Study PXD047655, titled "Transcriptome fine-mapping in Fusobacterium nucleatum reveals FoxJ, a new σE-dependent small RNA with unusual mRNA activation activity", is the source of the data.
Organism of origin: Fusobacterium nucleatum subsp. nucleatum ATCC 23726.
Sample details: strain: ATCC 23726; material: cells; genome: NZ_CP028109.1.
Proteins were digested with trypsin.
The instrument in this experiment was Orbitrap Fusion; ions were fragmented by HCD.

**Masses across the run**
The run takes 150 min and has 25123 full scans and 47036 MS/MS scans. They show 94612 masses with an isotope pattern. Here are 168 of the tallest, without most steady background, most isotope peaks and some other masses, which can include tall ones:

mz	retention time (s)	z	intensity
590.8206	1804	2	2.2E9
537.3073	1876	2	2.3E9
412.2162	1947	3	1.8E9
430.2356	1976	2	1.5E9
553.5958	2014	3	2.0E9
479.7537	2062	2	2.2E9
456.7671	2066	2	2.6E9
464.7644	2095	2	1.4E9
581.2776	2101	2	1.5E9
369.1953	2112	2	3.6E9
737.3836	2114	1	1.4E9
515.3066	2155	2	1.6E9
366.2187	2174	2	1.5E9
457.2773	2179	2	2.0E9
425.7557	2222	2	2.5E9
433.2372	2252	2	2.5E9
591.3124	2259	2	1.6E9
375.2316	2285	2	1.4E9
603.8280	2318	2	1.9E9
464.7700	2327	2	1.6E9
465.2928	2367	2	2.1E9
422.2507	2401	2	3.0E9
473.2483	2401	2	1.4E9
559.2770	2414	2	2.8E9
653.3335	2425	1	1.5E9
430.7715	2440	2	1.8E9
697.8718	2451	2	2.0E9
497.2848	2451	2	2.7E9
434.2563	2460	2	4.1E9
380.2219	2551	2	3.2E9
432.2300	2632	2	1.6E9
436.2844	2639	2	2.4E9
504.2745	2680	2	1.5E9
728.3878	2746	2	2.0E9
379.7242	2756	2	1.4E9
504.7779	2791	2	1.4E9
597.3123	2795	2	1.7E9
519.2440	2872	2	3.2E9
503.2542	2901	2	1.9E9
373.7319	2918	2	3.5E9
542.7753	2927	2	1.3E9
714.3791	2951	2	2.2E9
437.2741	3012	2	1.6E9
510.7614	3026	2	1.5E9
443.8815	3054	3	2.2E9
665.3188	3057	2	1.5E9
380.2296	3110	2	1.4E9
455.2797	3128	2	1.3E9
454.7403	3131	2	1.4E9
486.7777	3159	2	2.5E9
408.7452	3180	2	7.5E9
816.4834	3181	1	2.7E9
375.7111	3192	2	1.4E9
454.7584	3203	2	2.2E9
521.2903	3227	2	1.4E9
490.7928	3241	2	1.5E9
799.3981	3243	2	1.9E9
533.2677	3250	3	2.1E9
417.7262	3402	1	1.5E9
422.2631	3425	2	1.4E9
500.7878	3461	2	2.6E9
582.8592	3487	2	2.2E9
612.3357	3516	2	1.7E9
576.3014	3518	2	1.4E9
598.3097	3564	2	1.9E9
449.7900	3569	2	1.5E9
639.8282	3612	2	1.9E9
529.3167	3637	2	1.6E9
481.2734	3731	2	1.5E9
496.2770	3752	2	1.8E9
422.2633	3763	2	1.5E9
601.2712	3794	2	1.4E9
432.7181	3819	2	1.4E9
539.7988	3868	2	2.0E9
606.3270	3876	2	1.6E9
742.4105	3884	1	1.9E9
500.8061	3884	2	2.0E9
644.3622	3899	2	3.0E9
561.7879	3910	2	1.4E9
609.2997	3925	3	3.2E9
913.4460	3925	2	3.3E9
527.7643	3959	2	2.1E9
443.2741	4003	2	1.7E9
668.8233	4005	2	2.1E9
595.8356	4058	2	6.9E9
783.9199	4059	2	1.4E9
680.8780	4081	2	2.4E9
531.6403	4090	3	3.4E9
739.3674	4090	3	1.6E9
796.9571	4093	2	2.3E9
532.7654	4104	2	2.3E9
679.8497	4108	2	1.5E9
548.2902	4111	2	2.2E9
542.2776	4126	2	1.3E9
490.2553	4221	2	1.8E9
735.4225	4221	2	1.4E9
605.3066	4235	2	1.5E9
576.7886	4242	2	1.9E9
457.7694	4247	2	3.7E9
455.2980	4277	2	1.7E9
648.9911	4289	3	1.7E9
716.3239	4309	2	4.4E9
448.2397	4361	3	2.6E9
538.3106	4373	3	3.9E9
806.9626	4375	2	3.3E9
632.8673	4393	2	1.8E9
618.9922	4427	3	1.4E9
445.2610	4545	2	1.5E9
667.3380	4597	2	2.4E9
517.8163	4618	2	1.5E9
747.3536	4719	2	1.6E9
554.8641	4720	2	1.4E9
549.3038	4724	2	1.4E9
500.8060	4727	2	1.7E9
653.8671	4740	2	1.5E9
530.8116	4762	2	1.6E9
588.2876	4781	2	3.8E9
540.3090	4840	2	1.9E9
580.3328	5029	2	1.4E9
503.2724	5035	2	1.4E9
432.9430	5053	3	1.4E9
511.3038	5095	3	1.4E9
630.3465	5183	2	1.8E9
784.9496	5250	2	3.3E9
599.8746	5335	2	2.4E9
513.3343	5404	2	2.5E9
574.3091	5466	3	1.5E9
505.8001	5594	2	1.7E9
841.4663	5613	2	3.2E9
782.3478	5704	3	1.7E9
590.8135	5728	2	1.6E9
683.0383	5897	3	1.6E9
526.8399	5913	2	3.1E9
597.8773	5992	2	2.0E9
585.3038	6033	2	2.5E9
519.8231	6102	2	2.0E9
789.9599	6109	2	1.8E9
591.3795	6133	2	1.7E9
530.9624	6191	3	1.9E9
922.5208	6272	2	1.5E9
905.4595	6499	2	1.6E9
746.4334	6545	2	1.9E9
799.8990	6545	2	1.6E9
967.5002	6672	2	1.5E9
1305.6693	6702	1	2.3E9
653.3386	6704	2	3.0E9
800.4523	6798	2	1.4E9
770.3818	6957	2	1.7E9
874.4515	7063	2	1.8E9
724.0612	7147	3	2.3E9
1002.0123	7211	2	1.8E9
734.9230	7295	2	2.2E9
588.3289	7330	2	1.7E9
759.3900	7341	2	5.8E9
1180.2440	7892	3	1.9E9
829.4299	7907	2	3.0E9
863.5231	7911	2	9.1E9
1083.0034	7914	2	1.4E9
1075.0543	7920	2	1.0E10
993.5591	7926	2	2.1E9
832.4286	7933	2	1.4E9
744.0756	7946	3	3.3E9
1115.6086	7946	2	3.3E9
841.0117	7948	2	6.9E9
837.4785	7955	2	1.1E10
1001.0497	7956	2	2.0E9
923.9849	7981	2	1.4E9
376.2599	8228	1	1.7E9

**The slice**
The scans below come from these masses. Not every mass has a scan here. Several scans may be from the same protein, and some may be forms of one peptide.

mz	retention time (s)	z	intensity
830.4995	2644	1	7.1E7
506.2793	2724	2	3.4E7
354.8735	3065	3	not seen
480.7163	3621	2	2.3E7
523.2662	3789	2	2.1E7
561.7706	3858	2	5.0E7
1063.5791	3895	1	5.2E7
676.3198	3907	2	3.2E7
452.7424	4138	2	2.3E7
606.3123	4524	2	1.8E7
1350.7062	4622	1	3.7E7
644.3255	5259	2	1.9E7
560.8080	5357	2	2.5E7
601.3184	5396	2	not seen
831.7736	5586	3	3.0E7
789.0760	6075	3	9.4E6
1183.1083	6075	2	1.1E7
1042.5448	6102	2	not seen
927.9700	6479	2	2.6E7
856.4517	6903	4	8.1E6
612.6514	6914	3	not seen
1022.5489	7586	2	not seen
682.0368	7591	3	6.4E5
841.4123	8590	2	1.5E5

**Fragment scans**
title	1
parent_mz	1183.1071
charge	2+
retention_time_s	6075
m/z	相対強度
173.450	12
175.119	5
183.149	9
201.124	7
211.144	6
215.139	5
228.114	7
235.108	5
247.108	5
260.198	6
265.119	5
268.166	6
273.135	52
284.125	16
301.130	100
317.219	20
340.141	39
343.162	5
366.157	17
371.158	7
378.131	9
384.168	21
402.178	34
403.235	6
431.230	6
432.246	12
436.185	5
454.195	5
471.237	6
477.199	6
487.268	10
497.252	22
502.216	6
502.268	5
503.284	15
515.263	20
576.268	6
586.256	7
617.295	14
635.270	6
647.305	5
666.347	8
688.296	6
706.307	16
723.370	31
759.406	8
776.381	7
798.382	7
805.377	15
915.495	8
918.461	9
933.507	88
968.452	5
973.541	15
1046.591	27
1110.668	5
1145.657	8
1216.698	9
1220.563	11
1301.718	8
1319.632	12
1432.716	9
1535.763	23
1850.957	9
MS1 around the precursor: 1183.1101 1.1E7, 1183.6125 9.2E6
Peak assignments: 260.198 (y2); 317.219 (y3); 432.246 (y4); 503.284 (y5); 666.347 (y6); 723.370 (y7); 933.507 (y9); 1046.591 (y10); 1145.657 (y11); 1216.698 (y12); 1850.957 (y18); 301.130 (b2); 402.178 (b3); 515.263 (b4); 798.382 (b7); 1220.563 (b11); 1319.632 (b12); 1432.716 (b13); 915.495 (y9-H2O); 384.168 (b3-H2O); 497.252 (b4-H2O); 968.452 (b9-H2O); 273.135 (a2); 487.268 (a4); 183.149 (LP-CO internal); 211.144 (LP internal); 215.139 (TL internal); 235.108 (YA internal); 247.108 (YT-H2O internal); 265.119 (YT internal); 268.166 (PIG internal); 284.125 (PAD internal); 371.158 (PADS internal); 431.230 (PIGY internal); 502.268 (PIGYA internal); 617.295 (PIGYAD internal); 635.270 (PADSTY internal)
Interpretation: HYTLPADSTYAVLPIGYADGLK (firm)
Source protein: Alanine racemase (alr, Q8RGA2)

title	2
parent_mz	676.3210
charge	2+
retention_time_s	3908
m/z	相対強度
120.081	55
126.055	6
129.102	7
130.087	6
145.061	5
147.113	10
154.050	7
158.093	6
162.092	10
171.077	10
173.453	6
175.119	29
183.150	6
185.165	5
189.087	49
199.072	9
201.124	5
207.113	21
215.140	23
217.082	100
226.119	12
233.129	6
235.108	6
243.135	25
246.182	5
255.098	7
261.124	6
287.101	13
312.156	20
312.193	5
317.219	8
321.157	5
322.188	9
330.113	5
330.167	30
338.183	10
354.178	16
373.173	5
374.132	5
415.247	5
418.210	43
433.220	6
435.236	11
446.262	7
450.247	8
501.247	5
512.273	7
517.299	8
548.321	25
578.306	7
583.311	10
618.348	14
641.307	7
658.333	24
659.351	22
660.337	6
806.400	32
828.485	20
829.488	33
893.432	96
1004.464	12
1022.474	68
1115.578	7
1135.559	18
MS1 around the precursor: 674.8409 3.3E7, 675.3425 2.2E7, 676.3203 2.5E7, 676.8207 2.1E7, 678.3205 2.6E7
Peak assignments: 175.119 (y1); 322.188 (y2); 450.247 (y3); 578.306 (y4); 338.183 (y5^2); 806.400 (y6); 893.432 (y7); 1022.474 (y8); 1135.559 (y9); 217.082 (b2); 330.167 (b3); 158.093 (y1-NH3); 433.220 (y3-NH3); 658.333 (y5-NH3); 1004.464 (y8-H2O); 199.072 (b2-H2O); 312.156 (b3-H2O); 189.087 (a2); 215.140 (EI-CO internal); 226.119 (PQ internal); 243.135 (EI internal); 354.178 (PQQ internal); 501.247 (PQQF internal); 120.081 (Imm-F)
Interpretation: SEIESMPQQFR (firm)
Source protein: Delta-aminolevulinic acid dehydratase (hemB, D5RD86)

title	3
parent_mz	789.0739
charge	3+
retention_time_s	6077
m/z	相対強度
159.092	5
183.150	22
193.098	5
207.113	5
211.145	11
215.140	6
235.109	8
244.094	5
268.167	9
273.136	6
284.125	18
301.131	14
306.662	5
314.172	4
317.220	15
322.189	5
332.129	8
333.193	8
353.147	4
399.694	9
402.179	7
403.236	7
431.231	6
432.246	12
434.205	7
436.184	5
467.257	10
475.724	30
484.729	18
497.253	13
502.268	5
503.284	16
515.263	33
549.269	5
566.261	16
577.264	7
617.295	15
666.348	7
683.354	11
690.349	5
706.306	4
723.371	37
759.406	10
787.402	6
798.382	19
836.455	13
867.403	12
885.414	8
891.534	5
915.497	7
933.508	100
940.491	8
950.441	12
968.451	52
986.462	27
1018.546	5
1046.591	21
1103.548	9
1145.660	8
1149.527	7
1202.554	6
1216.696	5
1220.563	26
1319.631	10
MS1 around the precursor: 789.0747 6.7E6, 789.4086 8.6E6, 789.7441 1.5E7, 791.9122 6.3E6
The same neutral mass as scan 1, in a different charge state and at about the same time. The peaks in common include scan 1's y4, y5, y6, y7, y9, y10, y11 and y12.
Peak assignments: 317.220 (y3); 432.246 (y4); 503.284 (y5); 666.348 (y6); 723.371 (y7); 836.455 (y8); 933.508 (y9); 467.257 (y9^2); 1046.591 (y10); 1145.660 (y11); 1216.696 (y12); 301.131 (b2); 402.179 (b3); 515.263 (b4); 306.662 (b5^2); 683.354 (b6); 798.382 (b7); 399.694 (b7^2); 885.414 (b8); 986.462 (b9); 1149.527 (b10); 1220.563 (b11); 1319.631 (b12); 915.497 (y9-H2O); 497.253 (b4-H2O); 867.403 (b8-H2O); 434.205 (b8-H2O^2); 968.451 (b9-H2O); 484.729 (b9-H2O^2); 566.261 (b10-H2O^2); 1202.554 (b11-H2O); 273.136 (a2); 183.150 (LP-CO internal); 207.113 (YA-CO internal); 211.145 (LP internal); 215.140 (TL internal); 235.109 (YA internal); 244.094 (ADG internal); 268.167 (PIG internal); 284.125 (PAD internal); 431.231 (PIGY internal); 502.268 (PIGYA internal); 617.295 (PIGYAD internal)
Interpretation: HYTLPADSTYAVLPIGYADGLK (firm)
Source protein: Alanine racemase (alr, Q8RGA2)

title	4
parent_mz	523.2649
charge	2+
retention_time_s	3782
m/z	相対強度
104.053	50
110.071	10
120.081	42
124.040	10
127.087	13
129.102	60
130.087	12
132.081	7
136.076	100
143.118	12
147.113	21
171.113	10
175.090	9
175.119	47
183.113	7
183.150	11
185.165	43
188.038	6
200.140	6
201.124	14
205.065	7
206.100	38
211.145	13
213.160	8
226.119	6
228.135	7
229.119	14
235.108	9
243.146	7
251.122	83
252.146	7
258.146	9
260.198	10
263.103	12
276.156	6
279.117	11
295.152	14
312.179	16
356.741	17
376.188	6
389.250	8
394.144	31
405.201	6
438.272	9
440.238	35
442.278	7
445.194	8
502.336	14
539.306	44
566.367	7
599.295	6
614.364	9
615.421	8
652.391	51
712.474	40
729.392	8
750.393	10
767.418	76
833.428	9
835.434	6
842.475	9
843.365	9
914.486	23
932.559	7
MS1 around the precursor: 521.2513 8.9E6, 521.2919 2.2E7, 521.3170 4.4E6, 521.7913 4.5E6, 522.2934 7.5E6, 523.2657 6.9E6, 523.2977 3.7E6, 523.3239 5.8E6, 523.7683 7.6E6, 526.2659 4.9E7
Peak assignments: 175.119 (y1); 312.179 (y2); 440.238 (y3); 539.306 (y4); 652.391 (y5); 767.418 (y6); 914.486 (y7); 279.117 (b2); 394.144 (b3); 295.152 (y2-NH3); 750.393 (y6-NH3); 251.122 (a2); 185.165 (LV-CO internal); 200.140 (VQ-CO internal); 201.124 (DL-CO internal); 213.160 (LV internal); 228.135 (VQ internal); 229.119 (DL internal); 235.108 (FD-CO internal); 263.103 (FD internal); 376.188 (FDL internal); 104.053 (Imm-M); 110.071 (Imm-H); 120.081 (Imm-F)
Interpretation: MFDLVQHR (firm)
Source protein: Na+/H+ antiporter NhaC (nhaC, D5RBZ4)

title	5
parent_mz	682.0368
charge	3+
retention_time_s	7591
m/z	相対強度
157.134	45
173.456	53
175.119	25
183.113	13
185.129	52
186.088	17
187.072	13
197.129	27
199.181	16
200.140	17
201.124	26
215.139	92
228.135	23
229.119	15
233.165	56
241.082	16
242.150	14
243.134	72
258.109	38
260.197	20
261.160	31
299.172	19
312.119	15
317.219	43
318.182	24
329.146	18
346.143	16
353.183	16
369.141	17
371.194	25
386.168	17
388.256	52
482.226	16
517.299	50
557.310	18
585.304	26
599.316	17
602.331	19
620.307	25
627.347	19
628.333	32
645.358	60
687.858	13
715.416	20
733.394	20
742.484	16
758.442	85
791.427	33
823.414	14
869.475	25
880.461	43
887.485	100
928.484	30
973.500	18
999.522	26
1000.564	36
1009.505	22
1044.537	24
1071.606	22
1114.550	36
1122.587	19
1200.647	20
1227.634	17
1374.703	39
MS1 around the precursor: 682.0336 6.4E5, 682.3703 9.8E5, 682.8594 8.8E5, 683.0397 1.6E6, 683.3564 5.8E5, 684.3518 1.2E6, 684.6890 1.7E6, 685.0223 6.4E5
Peak assignments: 260.197 (y2); 317.219 (y3); 388.256 (y4); 517.299 (y5); 645.358 (y6); 758.442 (y7); 887.485 (y8); 1000.564 (y9); 1071.606 (y10); 1200.647 (y11); 261.160 (b2); 318.182 (b3); 602.331 (b6); 715.416 (b7); 973.500 (b9); 1044.537 (b10); 627.347 (y6-H2O); 628.333 (y6-NH3); 869.475 (y8-H2O); 585.304 (b6-NH3); 233.165 (a2); 157.134 (AI-CO internal); 185.129 (AI internal); 186.088 (AN internal); 200.140 (NL-CO internal); 215.139 (LE-CO internal); 228.135 (NL internal); 242.150 (LQ internal); 243.134 (LE internal); 258.109 (QE internal); 299.172 (ANL internal); 329.146 (QEA internal); 353.183 (ELQ-H2O internal); 371.194 (ELQ internal); 386.168 (QEAG internal)
Interpretation: LFGVANLEEAIELQEAGIK (firm)
Source protein: Alanine racemase (alr, Q8RGA2)

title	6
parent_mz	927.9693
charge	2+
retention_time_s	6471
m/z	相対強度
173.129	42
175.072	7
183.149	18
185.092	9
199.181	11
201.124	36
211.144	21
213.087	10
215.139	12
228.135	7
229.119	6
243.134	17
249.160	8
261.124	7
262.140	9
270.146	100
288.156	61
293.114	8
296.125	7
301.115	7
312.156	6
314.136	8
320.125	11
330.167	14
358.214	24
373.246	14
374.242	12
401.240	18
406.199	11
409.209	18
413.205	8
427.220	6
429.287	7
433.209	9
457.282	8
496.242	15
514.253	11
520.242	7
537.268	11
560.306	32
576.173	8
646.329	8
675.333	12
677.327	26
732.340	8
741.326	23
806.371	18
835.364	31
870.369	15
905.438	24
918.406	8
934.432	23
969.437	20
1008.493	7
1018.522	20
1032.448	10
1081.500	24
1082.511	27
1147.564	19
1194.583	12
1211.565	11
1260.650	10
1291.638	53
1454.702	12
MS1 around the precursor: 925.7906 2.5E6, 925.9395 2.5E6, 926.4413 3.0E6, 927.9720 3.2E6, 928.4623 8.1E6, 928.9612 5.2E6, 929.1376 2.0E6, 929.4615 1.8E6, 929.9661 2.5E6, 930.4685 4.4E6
Peak assignments: 374.242 (y3); 560.306 (y5); 675.333 (y6); 835.364 (y7); 934.432 (y8); 1081.500 (y9); 1194.583 (y10); 1291.638 (y11); 646.329 (y11^2); 1454.702 (y12); 175.072 (b2); 288.156 (b3); 401.240 (b4); 270.146 (b3-H2O); 373.246 (a4); 301.115 (GEN internal); 358.214 (PLF internal); 457.282 (PLFV internal); 732.340 (PLFVC[Carbamidomethyl]D internal); 1082.511 (y9 M+1)
Interpretation: SSLIYPLFVC[Carbamidomethyl]DGENIK (firm)
Source protein: Delta-aminolevulinic acid dehydratase (hemB, D5RD86)

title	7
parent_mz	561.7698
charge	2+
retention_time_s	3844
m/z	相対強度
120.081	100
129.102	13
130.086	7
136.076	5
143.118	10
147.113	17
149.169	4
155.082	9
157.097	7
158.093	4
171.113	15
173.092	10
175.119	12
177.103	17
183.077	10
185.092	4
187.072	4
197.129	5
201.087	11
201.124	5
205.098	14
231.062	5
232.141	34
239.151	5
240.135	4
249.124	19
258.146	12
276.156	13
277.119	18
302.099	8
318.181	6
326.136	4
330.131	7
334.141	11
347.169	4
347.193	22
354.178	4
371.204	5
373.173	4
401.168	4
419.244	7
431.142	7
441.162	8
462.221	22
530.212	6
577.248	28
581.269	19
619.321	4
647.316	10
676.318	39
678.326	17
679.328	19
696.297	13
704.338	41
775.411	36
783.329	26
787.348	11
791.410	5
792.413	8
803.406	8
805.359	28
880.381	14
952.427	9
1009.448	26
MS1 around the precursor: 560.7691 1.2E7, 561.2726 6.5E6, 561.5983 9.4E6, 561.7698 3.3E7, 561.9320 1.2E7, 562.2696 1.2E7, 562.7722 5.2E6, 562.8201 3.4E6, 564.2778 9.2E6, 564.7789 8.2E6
Peak assignments: 147.113 (y1); 276.156 (y2); 347.193 (y3); 462.221 (y4); 577.248 (y5); 676.318 (y6); 805.359 (y7); 952.427 (y8); 1009.448 (y9); 171.113 (b2); 318.181 (b3); 129.102 (y1-H2O); 130.086 (y1-NH3); 258.146 (y2-H2O); 787.348 (y7-H2O); 143.118 (a2); 177.103 (GF-CO internal); 187.072 (DA internal); 205.098 (GF internal); 231.062 (DD internal); 249.124 (FE-CO internal); 277.119 (FE internal); 302.099 (DDA internal); 334.141 (GFE internal); 401.168 (VDDA internal); 431.142 (DDAE internal); 120.081 (Imm-F)
Interpretation: LGFEVDDAEK (firm)
Source protein: Alanine racemase (alr, Q8RGA2)
Looks chimeric with: EAELGSDLMR (2+, m/z 560.77): 175.119 (y1); 201.087 (b2); 330.131 (b3); 419.244 (y3); 678.326 (y6); 791.410 (y7)

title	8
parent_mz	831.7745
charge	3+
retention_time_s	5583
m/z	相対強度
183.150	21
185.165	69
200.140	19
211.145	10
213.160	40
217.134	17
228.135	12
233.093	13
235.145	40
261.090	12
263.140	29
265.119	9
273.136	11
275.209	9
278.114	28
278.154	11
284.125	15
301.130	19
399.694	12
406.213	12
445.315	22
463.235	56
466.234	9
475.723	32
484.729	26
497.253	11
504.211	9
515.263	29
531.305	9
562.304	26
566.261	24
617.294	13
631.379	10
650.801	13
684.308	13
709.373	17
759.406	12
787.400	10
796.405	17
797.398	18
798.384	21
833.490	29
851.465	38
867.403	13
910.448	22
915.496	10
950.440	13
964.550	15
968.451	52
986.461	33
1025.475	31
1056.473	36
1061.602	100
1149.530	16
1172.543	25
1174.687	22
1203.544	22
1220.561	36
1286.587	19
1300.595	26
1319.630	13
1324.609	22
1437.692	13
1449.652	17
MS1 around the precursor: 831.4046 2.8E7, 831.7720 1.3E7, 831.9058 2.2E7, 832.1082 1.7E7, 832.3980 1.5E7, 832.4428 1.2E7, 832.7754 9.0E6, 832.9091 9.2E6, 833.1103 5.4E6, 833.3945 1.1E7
Relative to scan 3, the neutral mass is about 128.10 Da heavier. Recurring here: scan 3's b2, b4, b7, b7^2, b9, b10, b11 and b12. Shifted by that mass: scan 3's y3 to 445.315 (y4 here), y5 to 631.379 (y6 here), y7 to 851.465 (y8 here), y8 to 964.550 (y9 here), y9 to 1061.602 (y10 here).
Peak assignments: 275.209 (y2); 445.315 (y4); 631.379 (y6); 851.465 (y8); 964.550 (y9); 1061.602 (y10); 531.305 (y10^2); 1174.687 (y11); 301.130 (b2); 515.263 (b4); 798.384 (b7); 399.694 (b7^2); 986.461 (b9); 1149.530 (b10); 1220.561 (b11); 1319.630 (b12); 497.253 (b4-H2O); 867.403 (b8-H2O); 968.451 (b9-H2O); 484.729 (b9-H2O^2); 566.261 (b10-H2O^2); 273.136 (a2); 284.125 (PAD internal); 617.294 (PIGYAD internal)
Interpretation: HYTLPADSTYAVLPIGYADGLKK (firm)
Source protein: Alanine racemase (alr, Q8RGA2)
Looks chimeric with: IVYNFDNSFVGGAMK (2+, m/z 831.40): 213.160 (b2); 278.154 (y2); 406.213 (y4); 463.235 (y5); 562.304 (y6); 709.373 (y7); 796.405 (y8); 910.448 (y9); 1025.475 (y10); 1172.543 (y11); 1286.587 (y12); 1449.652 (y13)

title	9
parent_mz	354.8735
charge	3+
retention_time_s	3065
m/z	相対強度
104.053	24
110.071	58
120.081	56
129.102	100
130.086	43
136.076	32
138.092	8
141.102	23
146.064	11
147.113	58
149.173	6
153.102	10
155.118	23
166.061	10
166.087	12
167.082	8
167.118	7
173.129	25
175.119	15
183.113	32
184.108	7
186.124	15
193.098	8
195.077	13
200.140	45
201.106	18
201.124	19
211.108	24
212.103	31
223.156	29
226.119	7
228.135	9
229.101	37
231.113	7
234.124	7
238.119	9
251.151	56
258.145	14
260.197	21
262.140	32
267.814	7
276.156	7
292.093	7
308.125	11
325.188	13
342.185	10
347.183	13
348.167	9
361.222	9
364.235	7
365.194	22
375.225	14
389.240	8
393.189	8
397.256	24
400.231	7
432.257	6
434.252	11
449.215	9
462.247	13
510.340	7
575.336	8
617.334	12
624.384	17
Peak assignments: 147.113 (y1); 260.197 (y2); 397.256 (y3); 510.340 (y4); 624.384 (y5); 361.222 (y6^2); 228.135 (b2); 129.102 (y1-H2O); 130.086 (y1-NH3); 211.108 (b2-NH3); 200.140 (a2); 325.188 (LNP internal); 364.235 (IHL internal); 365.194 (NIH internal); 462.247 (PNIH internal); 110.071 (Imm-H)
Interpretation: NLNPNIHLK (firm)
Source protein: Alanine racemase (alr, Q8RGA2)

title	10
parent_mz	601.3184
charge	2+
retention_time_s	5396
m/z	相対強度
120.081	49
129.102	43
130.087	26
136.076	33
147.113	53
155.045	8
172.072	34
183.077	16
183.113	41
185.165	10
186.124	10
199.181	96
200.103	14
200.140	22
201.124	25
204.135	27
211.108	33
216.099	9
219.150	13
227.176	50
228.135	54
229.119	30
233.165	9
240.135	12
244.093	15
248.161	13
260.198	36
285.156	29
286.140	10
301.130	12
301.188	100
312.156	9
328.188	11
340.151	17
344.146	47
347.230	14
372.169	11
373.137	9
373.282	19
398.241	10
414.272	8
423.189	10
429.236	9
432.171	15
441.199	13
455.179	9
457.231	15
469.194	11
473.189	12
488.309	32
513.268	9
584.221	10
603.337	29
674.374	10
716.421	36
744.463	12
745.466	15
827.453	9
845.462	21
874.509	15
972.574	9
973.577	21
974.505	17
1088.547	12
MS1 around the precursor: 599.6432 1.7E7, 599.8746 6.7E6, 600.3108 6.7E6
Peak assignments: 147.113 (y1); 260.198 (y2); 373.282 (y3); 488.309 (y4); 603.337 (y5); 716.421 (y6); 845.462 (y7); 974.505 (y8); 1088.547 (y9); 228.135 (b2); 129.102 (y1-H2O); 130.087 (y1-NH3); 827.453 (y7-H2O); 211.108 (b2-NH3); 340.151 (b3-NH3); 469.194 (b4-NH3); 200.140 (a2); 344.146 (LDD internal); 373.137 (NEE internal); 457.231 (LDDL internal); 473.189 (ELDD internal)
Interpretation: LNEELDDLLK (firm)
Source protein: Delta-aminolevulinic acid dehydratase (hemB, D5RD86)

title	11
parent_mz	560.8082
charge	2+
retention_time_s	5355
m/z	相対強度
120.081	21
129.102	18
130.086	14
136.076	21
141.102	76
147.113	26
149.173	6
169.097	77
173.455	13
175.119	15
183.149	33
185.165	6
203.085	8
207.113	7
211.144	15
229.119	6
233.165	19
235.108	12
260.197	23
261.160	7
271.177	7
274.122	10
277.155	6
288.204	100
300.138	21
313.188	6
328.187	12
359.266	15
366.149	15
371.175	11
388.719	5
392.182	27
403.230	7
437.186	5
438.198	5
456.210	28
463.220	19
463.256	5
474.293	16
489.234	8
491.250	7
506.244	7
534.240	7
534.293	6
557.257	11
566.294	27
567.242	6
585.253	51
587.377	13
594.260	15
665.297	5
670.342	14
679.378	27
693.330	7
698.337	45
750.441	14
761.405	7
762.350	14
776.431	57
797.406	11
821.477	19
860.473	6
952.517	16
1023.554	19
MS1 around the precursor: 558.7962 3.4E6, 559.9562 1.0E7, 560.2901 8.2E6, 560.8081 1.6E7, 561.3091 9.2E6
Peak assignments: 147.113 (y1); 260.197 (y2); 359.266 (y3); 474.293 (y4); 587.377 (y5); 750.441 (y6); 821.477 (y7); 952.517 (y8); 1023.554 (y9); 169.097 (b2); 300.138 (b3); 371.175 (b4); 534.240 (b5); 762.350 (b7); 129.102 (y1-H2O); 130.086 (y1-NH3); 141.102 (a2); 506.244 (a5); 274.122 (AMA internal); 328.187 (LDV internal); 366.149 (MAY internal); 392.182 (YLD internal); 437.186 (AMAY internal); 463.220 (AYLD internal); 491.250 (YLDV internal); 136.076 (Imm-Y)
Interpretation: PAMAYLDVIK (firm)
Source protein: Delta-aminolevulinic acid dehydratase (hemB, D5RD86)

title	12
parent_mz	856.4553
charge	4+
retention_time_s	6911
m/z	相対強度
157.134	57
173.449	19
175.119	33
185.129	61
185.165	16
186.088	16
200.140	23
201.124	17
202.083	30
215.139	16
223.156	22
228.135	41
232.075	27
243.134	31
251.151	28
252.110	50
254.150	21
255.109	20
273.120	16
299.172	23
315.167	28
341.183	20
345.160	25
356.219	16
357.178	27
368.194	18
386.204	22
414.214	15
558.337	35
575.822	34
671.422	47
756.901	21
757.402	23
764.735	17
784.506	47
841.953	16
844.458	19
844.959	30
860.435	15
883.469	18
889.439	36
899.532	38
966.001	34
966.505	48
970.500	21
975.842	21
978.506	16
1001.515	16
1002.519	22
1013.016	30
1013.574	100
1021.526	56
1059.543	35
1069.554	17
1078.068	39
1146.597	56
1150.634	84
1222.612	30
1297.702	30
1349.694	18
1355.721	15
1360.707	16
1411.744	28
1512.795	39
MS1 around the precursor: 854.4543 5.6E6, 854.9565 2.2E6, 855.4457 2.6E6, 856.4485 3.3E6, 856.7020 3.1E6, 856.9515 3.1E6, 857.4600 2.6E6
Peak assignments: 175.119 (y1); 558.337 (y5); 671.422 (y6); 784.506 (y7); 899.532 (y8); 1013.574 (y9); 1150.634 (y10); 575.822 (y10^2); 1297.702 (y11); 1411.744 (y12); 1512.795 (y13); 756.901 (y13^2); 841.953 (y15^2); 1021.526 (y19^2); 1078.068 (y20^2); 1146.597 (y21^2); 764.735 (y21^3); 185.129 (b2); 299.172 (b3); 386.204 (b4); 1013.016 (y19-NH3^2); 1069.554 (y20-NH3^2); 368.194 (b4-H2O); 157.134 (a2); 186.088 (AN internal); 200.140 (LN-CO internal); 201.124 (SL internal); 202.083 (NS internal); 215.139 (IT internal); 223.156 (IH-CO internal); 228.135 (LN internal); 243.134 (LE internal); 251.151 (IH internal); 252.110 (HN internal); 255.109 (ANS-H2O internal); 273.120 (ANS internal); 315.167 (NSL internal); 357.178 (NLE internal); 414.214 (YIH internal); 757.402 (y13^2 M+1)
Interpretation: IANSLNLEYIHISNSAGITNFHNDILGNLVR (firm)
Source protein: a variant or close relative of Alanine racemase (alr, Q8RGA2)
Looks chimeric with: AC[Carbamidomethyl]LFYGLGADGTVGANK (2+, m/z 857.42): 232.075 (b2); 345.160 (b3); 889.439 (y10); 1002.519 (y11); 1059.543 (y12); 1222.612 (y13)

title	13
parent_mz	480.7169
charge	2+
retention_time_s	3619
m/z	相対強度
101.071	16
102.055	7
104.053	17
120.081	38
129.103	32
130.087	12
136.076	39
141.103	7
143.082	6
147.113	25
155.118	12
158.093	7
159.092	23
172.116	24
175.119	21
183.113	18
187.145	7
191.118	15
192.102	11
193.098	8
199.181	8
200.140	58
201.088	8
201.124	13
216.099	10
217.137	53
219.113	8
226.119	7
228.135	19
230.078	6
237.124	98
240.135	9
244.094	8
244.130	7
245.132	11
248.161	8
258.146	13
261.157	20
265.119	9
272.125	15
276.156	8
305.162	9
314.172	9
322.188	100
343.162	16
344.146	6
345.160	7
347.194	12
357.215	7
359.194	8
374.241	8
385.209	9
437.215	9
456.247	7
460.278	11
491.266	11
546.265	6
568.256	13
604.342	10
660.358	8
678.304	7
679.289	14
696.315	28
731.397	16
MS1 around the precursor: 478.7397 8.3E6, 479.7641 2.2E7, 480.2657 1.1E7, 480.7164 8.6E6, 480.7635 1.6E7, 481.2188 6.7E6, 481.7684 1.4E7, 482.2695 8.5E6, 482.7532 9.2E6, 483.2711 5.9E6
Peak assignments: 175.119 (y1); 322.188 (y2); 437.215 (y3); 568.256 (y4); 696.315 (y5); 265.119 (b2); 158.093 (y1-NH3); 305.162 (y2-NH3); 678.304 (y5-H2O); 679.289 (y5-NH3); 237.124 (a2); 101.071 (Imm-Q); 104.053 (Imm-M); 120.081 (Imm-F); 136.076 (Imm-Y)
Interpretation: TYQMDFR (firm)
Source protein: Delta-aminolevulinic acid dehydratase (hemB, D5RD86)
Looks chimeric with: NLAAELAEK (2+, m/z 479.76): 147.113 (y1); 228.135 (b2); 276.156 (y2); 347.194 (y3); 460.278 (y4); 660.358 (y6); 731.397 (y7)

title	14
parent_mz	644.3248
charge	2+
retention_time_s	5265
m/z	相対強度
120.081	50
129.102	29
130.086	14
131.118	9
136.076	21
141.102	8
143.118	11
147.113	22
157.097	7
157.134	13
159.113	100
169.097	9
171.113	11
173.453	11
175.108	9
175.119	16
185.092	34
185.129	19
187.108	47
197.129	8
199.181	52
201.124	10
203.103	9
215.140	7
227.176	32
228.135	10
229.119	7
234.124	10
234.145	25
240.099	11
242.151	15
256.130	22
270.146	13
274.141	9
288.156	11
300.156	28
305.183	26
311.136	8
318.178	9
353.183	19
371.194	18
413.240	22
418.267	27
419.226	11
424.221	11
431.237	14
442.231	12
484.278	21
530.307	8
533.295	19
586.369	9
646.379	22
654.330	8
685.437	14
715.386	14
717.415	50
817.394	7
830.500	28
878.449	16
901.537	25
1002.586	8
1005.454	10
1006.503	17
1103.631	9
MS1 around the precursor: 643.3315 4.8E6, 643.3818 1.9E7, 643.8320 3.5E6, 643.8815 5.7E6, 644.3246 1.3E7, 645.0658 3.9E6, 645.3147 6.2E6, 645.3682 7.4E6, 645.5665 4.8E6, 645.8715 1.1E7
Peak assignments: 147.113 (y1); 318.178 (y3); 419.226 (y4); 171.113 (b2); 129.102 (y1-H2O); 130.086 (y1-NH3); 143.118 (a2); 120.081 (Imm-F); 136.076 (Imm-Y)
Interpretation: LGIGMYSFTGNK (good)
Source protein: Alanine racemase (alr, Q8RGA2)

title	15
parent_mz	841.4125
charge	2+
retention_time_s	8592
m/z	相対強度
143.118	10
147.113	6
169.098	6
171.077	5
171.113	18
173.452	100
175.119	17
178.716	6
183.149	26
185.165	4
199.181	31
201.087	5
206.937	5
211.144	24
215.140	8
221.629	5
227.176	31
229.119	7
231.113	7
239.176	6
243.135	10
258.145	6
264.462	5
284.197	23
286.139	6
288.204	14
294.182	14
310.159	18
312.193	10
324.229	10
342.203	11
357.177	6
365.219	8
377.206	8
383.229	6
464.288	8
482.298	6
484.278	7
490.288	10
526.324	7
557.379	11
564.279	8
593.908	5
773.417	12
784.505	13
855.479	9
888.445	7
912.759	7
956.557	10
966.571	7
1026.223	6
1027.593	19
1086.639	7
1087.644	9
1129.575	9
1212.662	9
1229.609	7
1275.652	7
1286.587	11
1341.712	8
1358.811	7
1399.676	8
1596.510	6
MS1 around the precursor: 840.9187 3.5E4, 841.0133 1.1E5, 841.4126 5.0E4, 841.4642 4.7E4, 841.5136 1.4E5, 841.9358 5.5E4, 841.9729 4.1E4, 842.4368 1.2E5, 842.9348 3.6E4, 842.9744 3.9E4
Peak assignments: no assignments
Interpretation: unidentified

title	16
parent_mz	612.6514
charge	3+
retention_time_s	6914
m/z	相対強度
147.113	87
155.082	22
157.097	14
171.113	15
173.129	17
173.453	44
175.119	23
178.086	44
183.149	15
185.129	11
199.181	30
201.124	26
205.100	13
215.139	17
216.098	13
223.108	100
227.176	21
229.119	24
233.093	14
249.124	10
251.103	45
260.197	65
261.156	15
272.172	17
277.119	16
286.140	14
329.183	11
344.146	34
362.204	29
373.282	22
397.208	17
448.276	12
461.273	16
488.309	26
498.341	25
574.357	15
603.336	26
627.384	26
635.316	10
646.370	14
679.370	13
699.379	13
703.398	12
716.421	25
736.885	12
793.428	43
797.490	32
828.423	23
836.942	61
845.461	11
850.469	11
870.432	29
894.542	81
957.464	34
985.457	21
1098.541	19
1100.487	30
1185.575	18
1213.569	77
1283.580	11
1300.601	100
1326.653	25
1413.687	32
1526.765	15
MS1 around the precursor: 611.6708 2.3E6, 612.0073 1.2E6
Against scan 10, the neutral mass is about 634.31 Da heavier. Recurring here: that scan's y1, y2, y3, y4, y5, y6 and y7.
Peak assignments: 147.113 (y1); 260.197 (y2); 373.282 (y3); 488.309 (y4); 603.336 (y5); 716.421 (y6); 845.461 (y7); 679.370 (y11^2); 736.885 (y12^2); 793.428 (y13^2); 836.942 (y14^2); 251.103 (b2); 635.316 (b5); 233.093 (b2-H2O); 223.108 (a2); 344.146 (LDD internal)
Interpretation: YSLDRLNEELDDLLK (firm)
Source protein: Delta-aminolevulinic acid dehydratase (hemB, D5RD86)

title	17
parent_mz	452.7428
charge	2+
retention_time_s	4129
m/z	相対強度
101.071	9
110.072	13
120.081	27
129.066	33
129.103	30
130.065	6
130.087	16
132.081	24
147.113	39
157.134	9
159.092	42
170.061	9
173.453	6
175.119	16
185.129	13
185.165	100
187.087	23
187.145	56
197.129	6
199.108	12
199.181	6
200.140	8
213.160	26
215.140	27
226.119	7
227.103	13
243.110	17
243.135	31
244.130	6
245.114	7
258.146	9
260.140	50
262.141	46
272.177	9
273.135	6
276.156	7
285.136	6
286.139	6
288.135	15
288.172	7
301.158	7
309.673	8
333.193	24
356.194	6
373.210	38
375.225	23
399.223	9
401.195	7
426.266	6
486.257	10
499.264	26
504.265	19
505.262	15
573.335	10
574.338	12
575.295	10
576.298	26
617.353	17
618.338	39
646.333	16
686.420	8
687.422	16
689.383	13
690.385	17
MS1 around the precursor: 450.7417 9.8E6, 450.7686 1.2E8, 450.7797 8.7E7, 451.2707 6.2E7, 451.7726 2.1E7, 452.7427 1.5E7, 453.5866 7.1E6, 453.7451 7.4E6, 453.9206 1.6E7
Peak assignments: 147.113 (y1); 262.141 (y2); 375.225 (y3); 504.265 (y4); 617.353 (y5); 288.135 (b2); 129.103 (y1-H2O); 130.087 (y1-NH3); 244.130 (y2-H2O); 245.114 (y2-NH3); 486.257 (y4-H2O); 260.140 (a2); 159.092 (Imm-W)
Interpretation: TWIEIDK (good)
Source protein: Alanine racemase (alr, Q8RGA2)

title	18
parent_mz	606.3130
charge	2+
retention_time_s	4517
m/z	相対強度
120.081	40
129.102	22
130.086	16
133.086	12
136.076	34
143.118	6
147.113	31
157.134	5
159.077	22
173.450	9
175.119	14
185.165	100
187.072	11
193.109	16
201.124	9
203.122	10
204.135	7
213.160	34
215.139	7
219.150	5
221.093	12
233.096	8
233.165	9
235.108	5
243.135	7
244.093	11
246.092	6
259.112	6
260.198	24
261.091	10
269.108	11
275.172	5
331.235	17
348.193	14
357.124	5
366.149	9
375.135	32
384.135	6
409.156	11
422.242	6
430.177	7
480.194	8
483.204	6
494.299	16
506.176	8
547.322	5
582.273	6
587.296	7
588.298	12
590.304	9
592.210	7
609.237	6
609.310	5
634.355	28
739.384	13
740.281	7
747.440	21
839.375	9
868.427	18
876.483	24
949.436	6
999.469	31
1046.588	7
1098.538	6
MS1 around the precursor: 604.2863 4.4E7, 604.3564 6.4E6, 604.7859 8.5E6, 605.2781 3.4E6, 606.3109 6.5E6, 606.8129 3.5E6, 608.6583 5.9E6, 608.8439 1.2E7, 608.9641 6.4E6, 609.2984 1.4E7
Peak assignments: 147.113 (y1); 260.198 (y2); 331.235 (y3); 494.299 (y4); 739.384 (y6); 868.427 (y7); 999.469 (y8); 1098.538 (y9); 213.160 (b2); 129.102 (y1-H2O); 130.086 (y1-NH3); 185.165 (a2); 348.193 (YAI internal); 357.124 (MEN-H2O internal); 366.149 (MYA internal); 375.135 (MEN internal); 409.156 (NMY internal); 480.194 (NMYA internal); 506.176 (MENM internal); 136.076 (Imm-Y)
Interpretation: IVMENMYAIK (firm)
Source protein: Delta-aminolevulinic acid dehydratase (hemB, D5RD86)

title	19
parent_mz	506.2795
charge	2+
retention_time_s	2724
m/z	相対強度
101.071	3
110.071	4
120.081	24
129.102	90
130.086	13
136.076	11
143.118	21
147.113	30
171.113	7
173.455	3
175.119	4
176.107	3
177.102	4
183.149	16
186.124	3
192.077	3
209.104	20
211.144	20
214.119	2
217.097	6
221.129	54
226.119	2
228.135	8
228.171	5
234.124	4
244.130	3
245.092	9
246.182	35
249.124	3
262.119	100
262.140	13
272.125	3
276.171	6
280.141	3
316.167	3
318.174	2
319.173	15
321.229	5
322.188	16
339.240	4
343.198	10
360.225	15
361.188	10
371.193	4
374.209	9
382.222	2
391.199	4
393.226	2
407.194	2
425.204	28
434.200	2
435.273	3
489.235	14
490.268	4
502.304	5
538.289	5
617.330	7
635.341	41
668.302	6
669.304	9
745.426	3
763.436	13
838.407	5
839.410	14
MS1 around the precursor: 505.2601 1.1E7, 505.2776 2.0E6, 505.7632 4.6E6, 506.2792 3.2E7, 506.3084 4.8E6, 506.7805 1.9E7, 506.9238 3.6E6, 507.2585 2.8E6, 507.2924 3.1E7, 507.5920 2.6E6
Peak assignments: 147.113 (y1); 262.140 (y2); 425.204 (y3); 538.289 (y4); 635.341 (y5); 318.174 (y5^2); 763.436 (y6); 382.222 (y6^2); 249.124 (b2); 129.102 (y1-H2O); 130.086 (y1-NH3); 244.130 (y2-H2O); 407.194 (y3-H2O); 617.330 (y5-H2O); 745.426 (y6-H2O); 221.129 (a2); 339.240 (KPI internal); 374.209 (PIY internal); 489.235 (PIYD internal); 502.304 (KPIY internal); 120.081 (Imm-F); 136.076 (Imm-Y)
Interpretation: TFKPIYDK (firm)
Source protein: Na+/H+ antiporter NhaC (nhaC, D5RBZ4)
Looks chimeric with: AVGLYADGSR (2+, m/z 504.76): 171.113 (b2); 175.119 (y1); 228.135 (b3); 319.173 (y3); 434.200 (y4); 668.302 (y6); 838.407 (y8)

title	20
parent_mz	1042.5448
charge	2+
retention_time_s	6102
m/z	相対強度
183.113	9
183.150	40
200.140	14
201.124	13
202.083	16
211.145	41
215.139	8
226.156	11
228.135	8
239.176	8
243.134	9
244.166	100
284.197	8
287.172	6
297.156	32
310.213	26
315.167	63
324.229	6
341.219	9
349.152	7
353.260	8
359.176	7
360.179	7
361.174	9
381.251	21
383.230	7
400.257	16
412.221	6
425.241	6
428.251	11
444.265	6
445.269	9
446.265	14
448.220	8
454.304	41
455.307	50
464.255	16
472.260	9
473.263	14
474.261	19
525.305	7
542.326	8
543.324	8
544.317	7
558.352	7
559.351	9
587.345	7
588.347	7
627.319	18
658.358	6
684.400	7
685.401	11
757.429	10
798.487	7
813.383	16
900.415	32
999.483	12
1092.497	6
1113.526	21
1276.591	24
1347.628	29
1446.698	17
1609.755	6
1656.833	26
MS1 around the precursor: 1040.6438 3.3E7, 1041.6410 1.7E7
Peak assignments: 464.255 (y4); 627.319 (y5); 813.383 (y7); 900.415 (y8); 999.483 (y9); 1113.526 (y10); 1276.591 (y11); 1347.628 (y12); 1446.698 (y13); 1656.833 (y15); 201.124 (b2); 315.167 (b3); 428.251 (b4); 525.305 (b5); 183.113 (b2-H2O); 297.156 (b3-H2O); 287.172 (a3); 400.257 (a4); 284.197 (IVA internal); 310.213 (PIV internal); 324.229 (LPI internal); 349.152 (AYN internal); 381.251 (PIVA internal); 412.221 (SNLP internal); 448.220 (VAYN internal); 544.317 (PIVAY internal); 658.358 (PIVAYN internal)
Interpretation: ISNLPIVAYNVSGEYSMVK (firm)
Source protein: Delta-aminolevulinic acid dehydratase (hemB, D5RD86)

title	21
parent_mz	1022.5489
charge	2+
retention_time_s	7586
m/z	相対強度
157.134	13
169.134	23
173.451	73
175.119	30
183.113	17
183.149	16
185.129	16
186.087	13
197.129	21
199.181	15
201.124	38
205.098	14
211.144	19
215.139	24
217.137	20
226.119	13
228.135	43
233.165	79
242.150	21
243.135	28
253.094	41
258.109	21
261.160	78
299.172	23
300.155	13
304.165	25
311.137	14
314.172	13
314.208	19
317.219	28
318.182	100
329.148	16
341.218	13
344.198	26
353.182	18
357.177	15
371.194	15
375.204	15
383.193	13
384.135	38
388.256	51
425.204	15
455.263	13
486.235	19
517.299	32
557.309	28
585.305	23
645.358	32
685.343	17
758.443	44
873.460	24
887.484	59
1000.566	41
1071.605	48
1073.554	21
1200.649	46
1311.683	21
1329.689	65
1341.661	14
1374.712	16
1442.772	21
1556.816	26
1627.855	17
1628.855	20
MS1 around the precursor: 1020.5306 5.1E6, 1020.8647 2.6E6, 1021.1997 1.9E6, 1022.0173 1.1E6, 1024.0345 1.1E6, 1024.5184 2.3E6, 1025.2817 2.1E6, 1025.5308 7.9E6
The same neutral mass as scan 5, at another charge and at about the same time. Recurring here: scan 5's y4, y5, y6, y7, y8, y9, y10 and y11.
Peak assignments: 317.219 (y3); 388.256 (y4); 517.299 (y5); 645.358 (y6); 758.443 (y7); 887.484 (y8); 1000.566 (y9); 1071.605 (y10); 1200.649 (y11); 1329.689 (y12); 1442.772 (y13); 1556.816 (y14); 1627.855 (y15); 261.160 (b2); 318.182 (b3); 1311.683 (y12-H2O); 585.305 (b6-NH3); 233.165 (a2); 157.134 (AI-CO internal); 185.129 (AI internal); 186.087 (AN internal); 205.098 (FG internal); 215.139 (LE-CO internal); 228.135 (NL internal); 242.150 (LQ internal); 243.135 (LE internal); 258.109 (QE internal); 299.172 (ANL internal); 304.165 (FGV internal); 311.137 (QEA-H2O internal); 314.172 (EAI internal); 329.148 (QEA internal); 353.182 (ELQ-H2O internal); 357.177 (NLE internal); 371.194 (ELQ internal); 375.204 (FGVA internal); 1628.855 (y15 M+1)
Interpretation: LFGVANLEEAIELQEAGIK (firm)
Source protein: Alanine racemase (alr, Q8RGA2)

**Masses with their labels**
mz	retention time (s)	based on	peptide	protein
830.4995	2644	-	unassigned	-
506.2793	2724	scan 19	TFKPIYDK	nhaC
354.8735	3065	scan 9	NLNPNIHLK	alr
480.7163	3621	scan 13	TYQMDFR	hemB
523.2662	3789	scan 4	MFDLVQHR	nhaC
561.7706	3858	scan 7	LGFEVDDAEK	alr
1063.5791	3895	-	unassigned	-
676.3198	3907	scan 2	SEIESMPQQFR	hemB
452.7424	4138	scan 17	TWIEIDK	alr
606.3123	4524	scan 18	IVMENMYAIK	hemB
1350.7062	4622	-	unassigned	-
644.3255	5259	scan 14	LGIGMYSFTGNK	alr
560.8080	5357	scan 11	PAMAYLDVIK	hemB
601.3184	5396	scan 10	LNEELDDLLK	hemB
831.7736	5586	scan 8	HYTLPADSTYAVLPIGYADGLKK	alr
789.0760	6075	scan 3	HYTLPADSTYAVLPIGYADGLK	alr
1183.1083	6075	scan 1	HYTLPADSTYAVLPIGYADGLK	alr
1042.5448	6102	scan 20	ISNLPIVAYNVSGEYSMVK	hemB
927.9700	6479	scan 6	SSLIYPLFVC[Carbamidomethyl]DGENIK	hemB
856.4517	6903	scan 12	IANSLNLEYIHISNSAGITNFHNDILGNLVR	a variant or close relative of alr
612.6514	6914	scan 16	YSLDRLNEELDDLLK	hemB
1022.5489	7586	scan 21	LFGVANLEEAIELQEAGIK	alr
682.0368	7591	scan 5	LFGVANLEEAIELQEAGIK	alr
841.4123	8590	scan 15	unassigned	-

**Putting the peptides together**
- Scans 1, 3, 5, 7, 8, 9, 12, 14, 17 and 21: 8 peptides of Alanine racemase (alr, Q8RGA2) or of its close relatives.
- Scans 2, 6, 10, 11, 13, 16, 18 and 20: 8 peptides of Delta-aminolevulinic acid dehydratase (hemB, D5RD86). These scans cover residues 26-67, 217-223, 247-256, 261-279 and 292-301 of its 322 residues.
- Scans 4 and 19: 2 peptides of Na+/H+ antiporter NhaC (nhaC, D5RBZ4). These scans cover residues 1-8 and 382-389 of its 459 residues.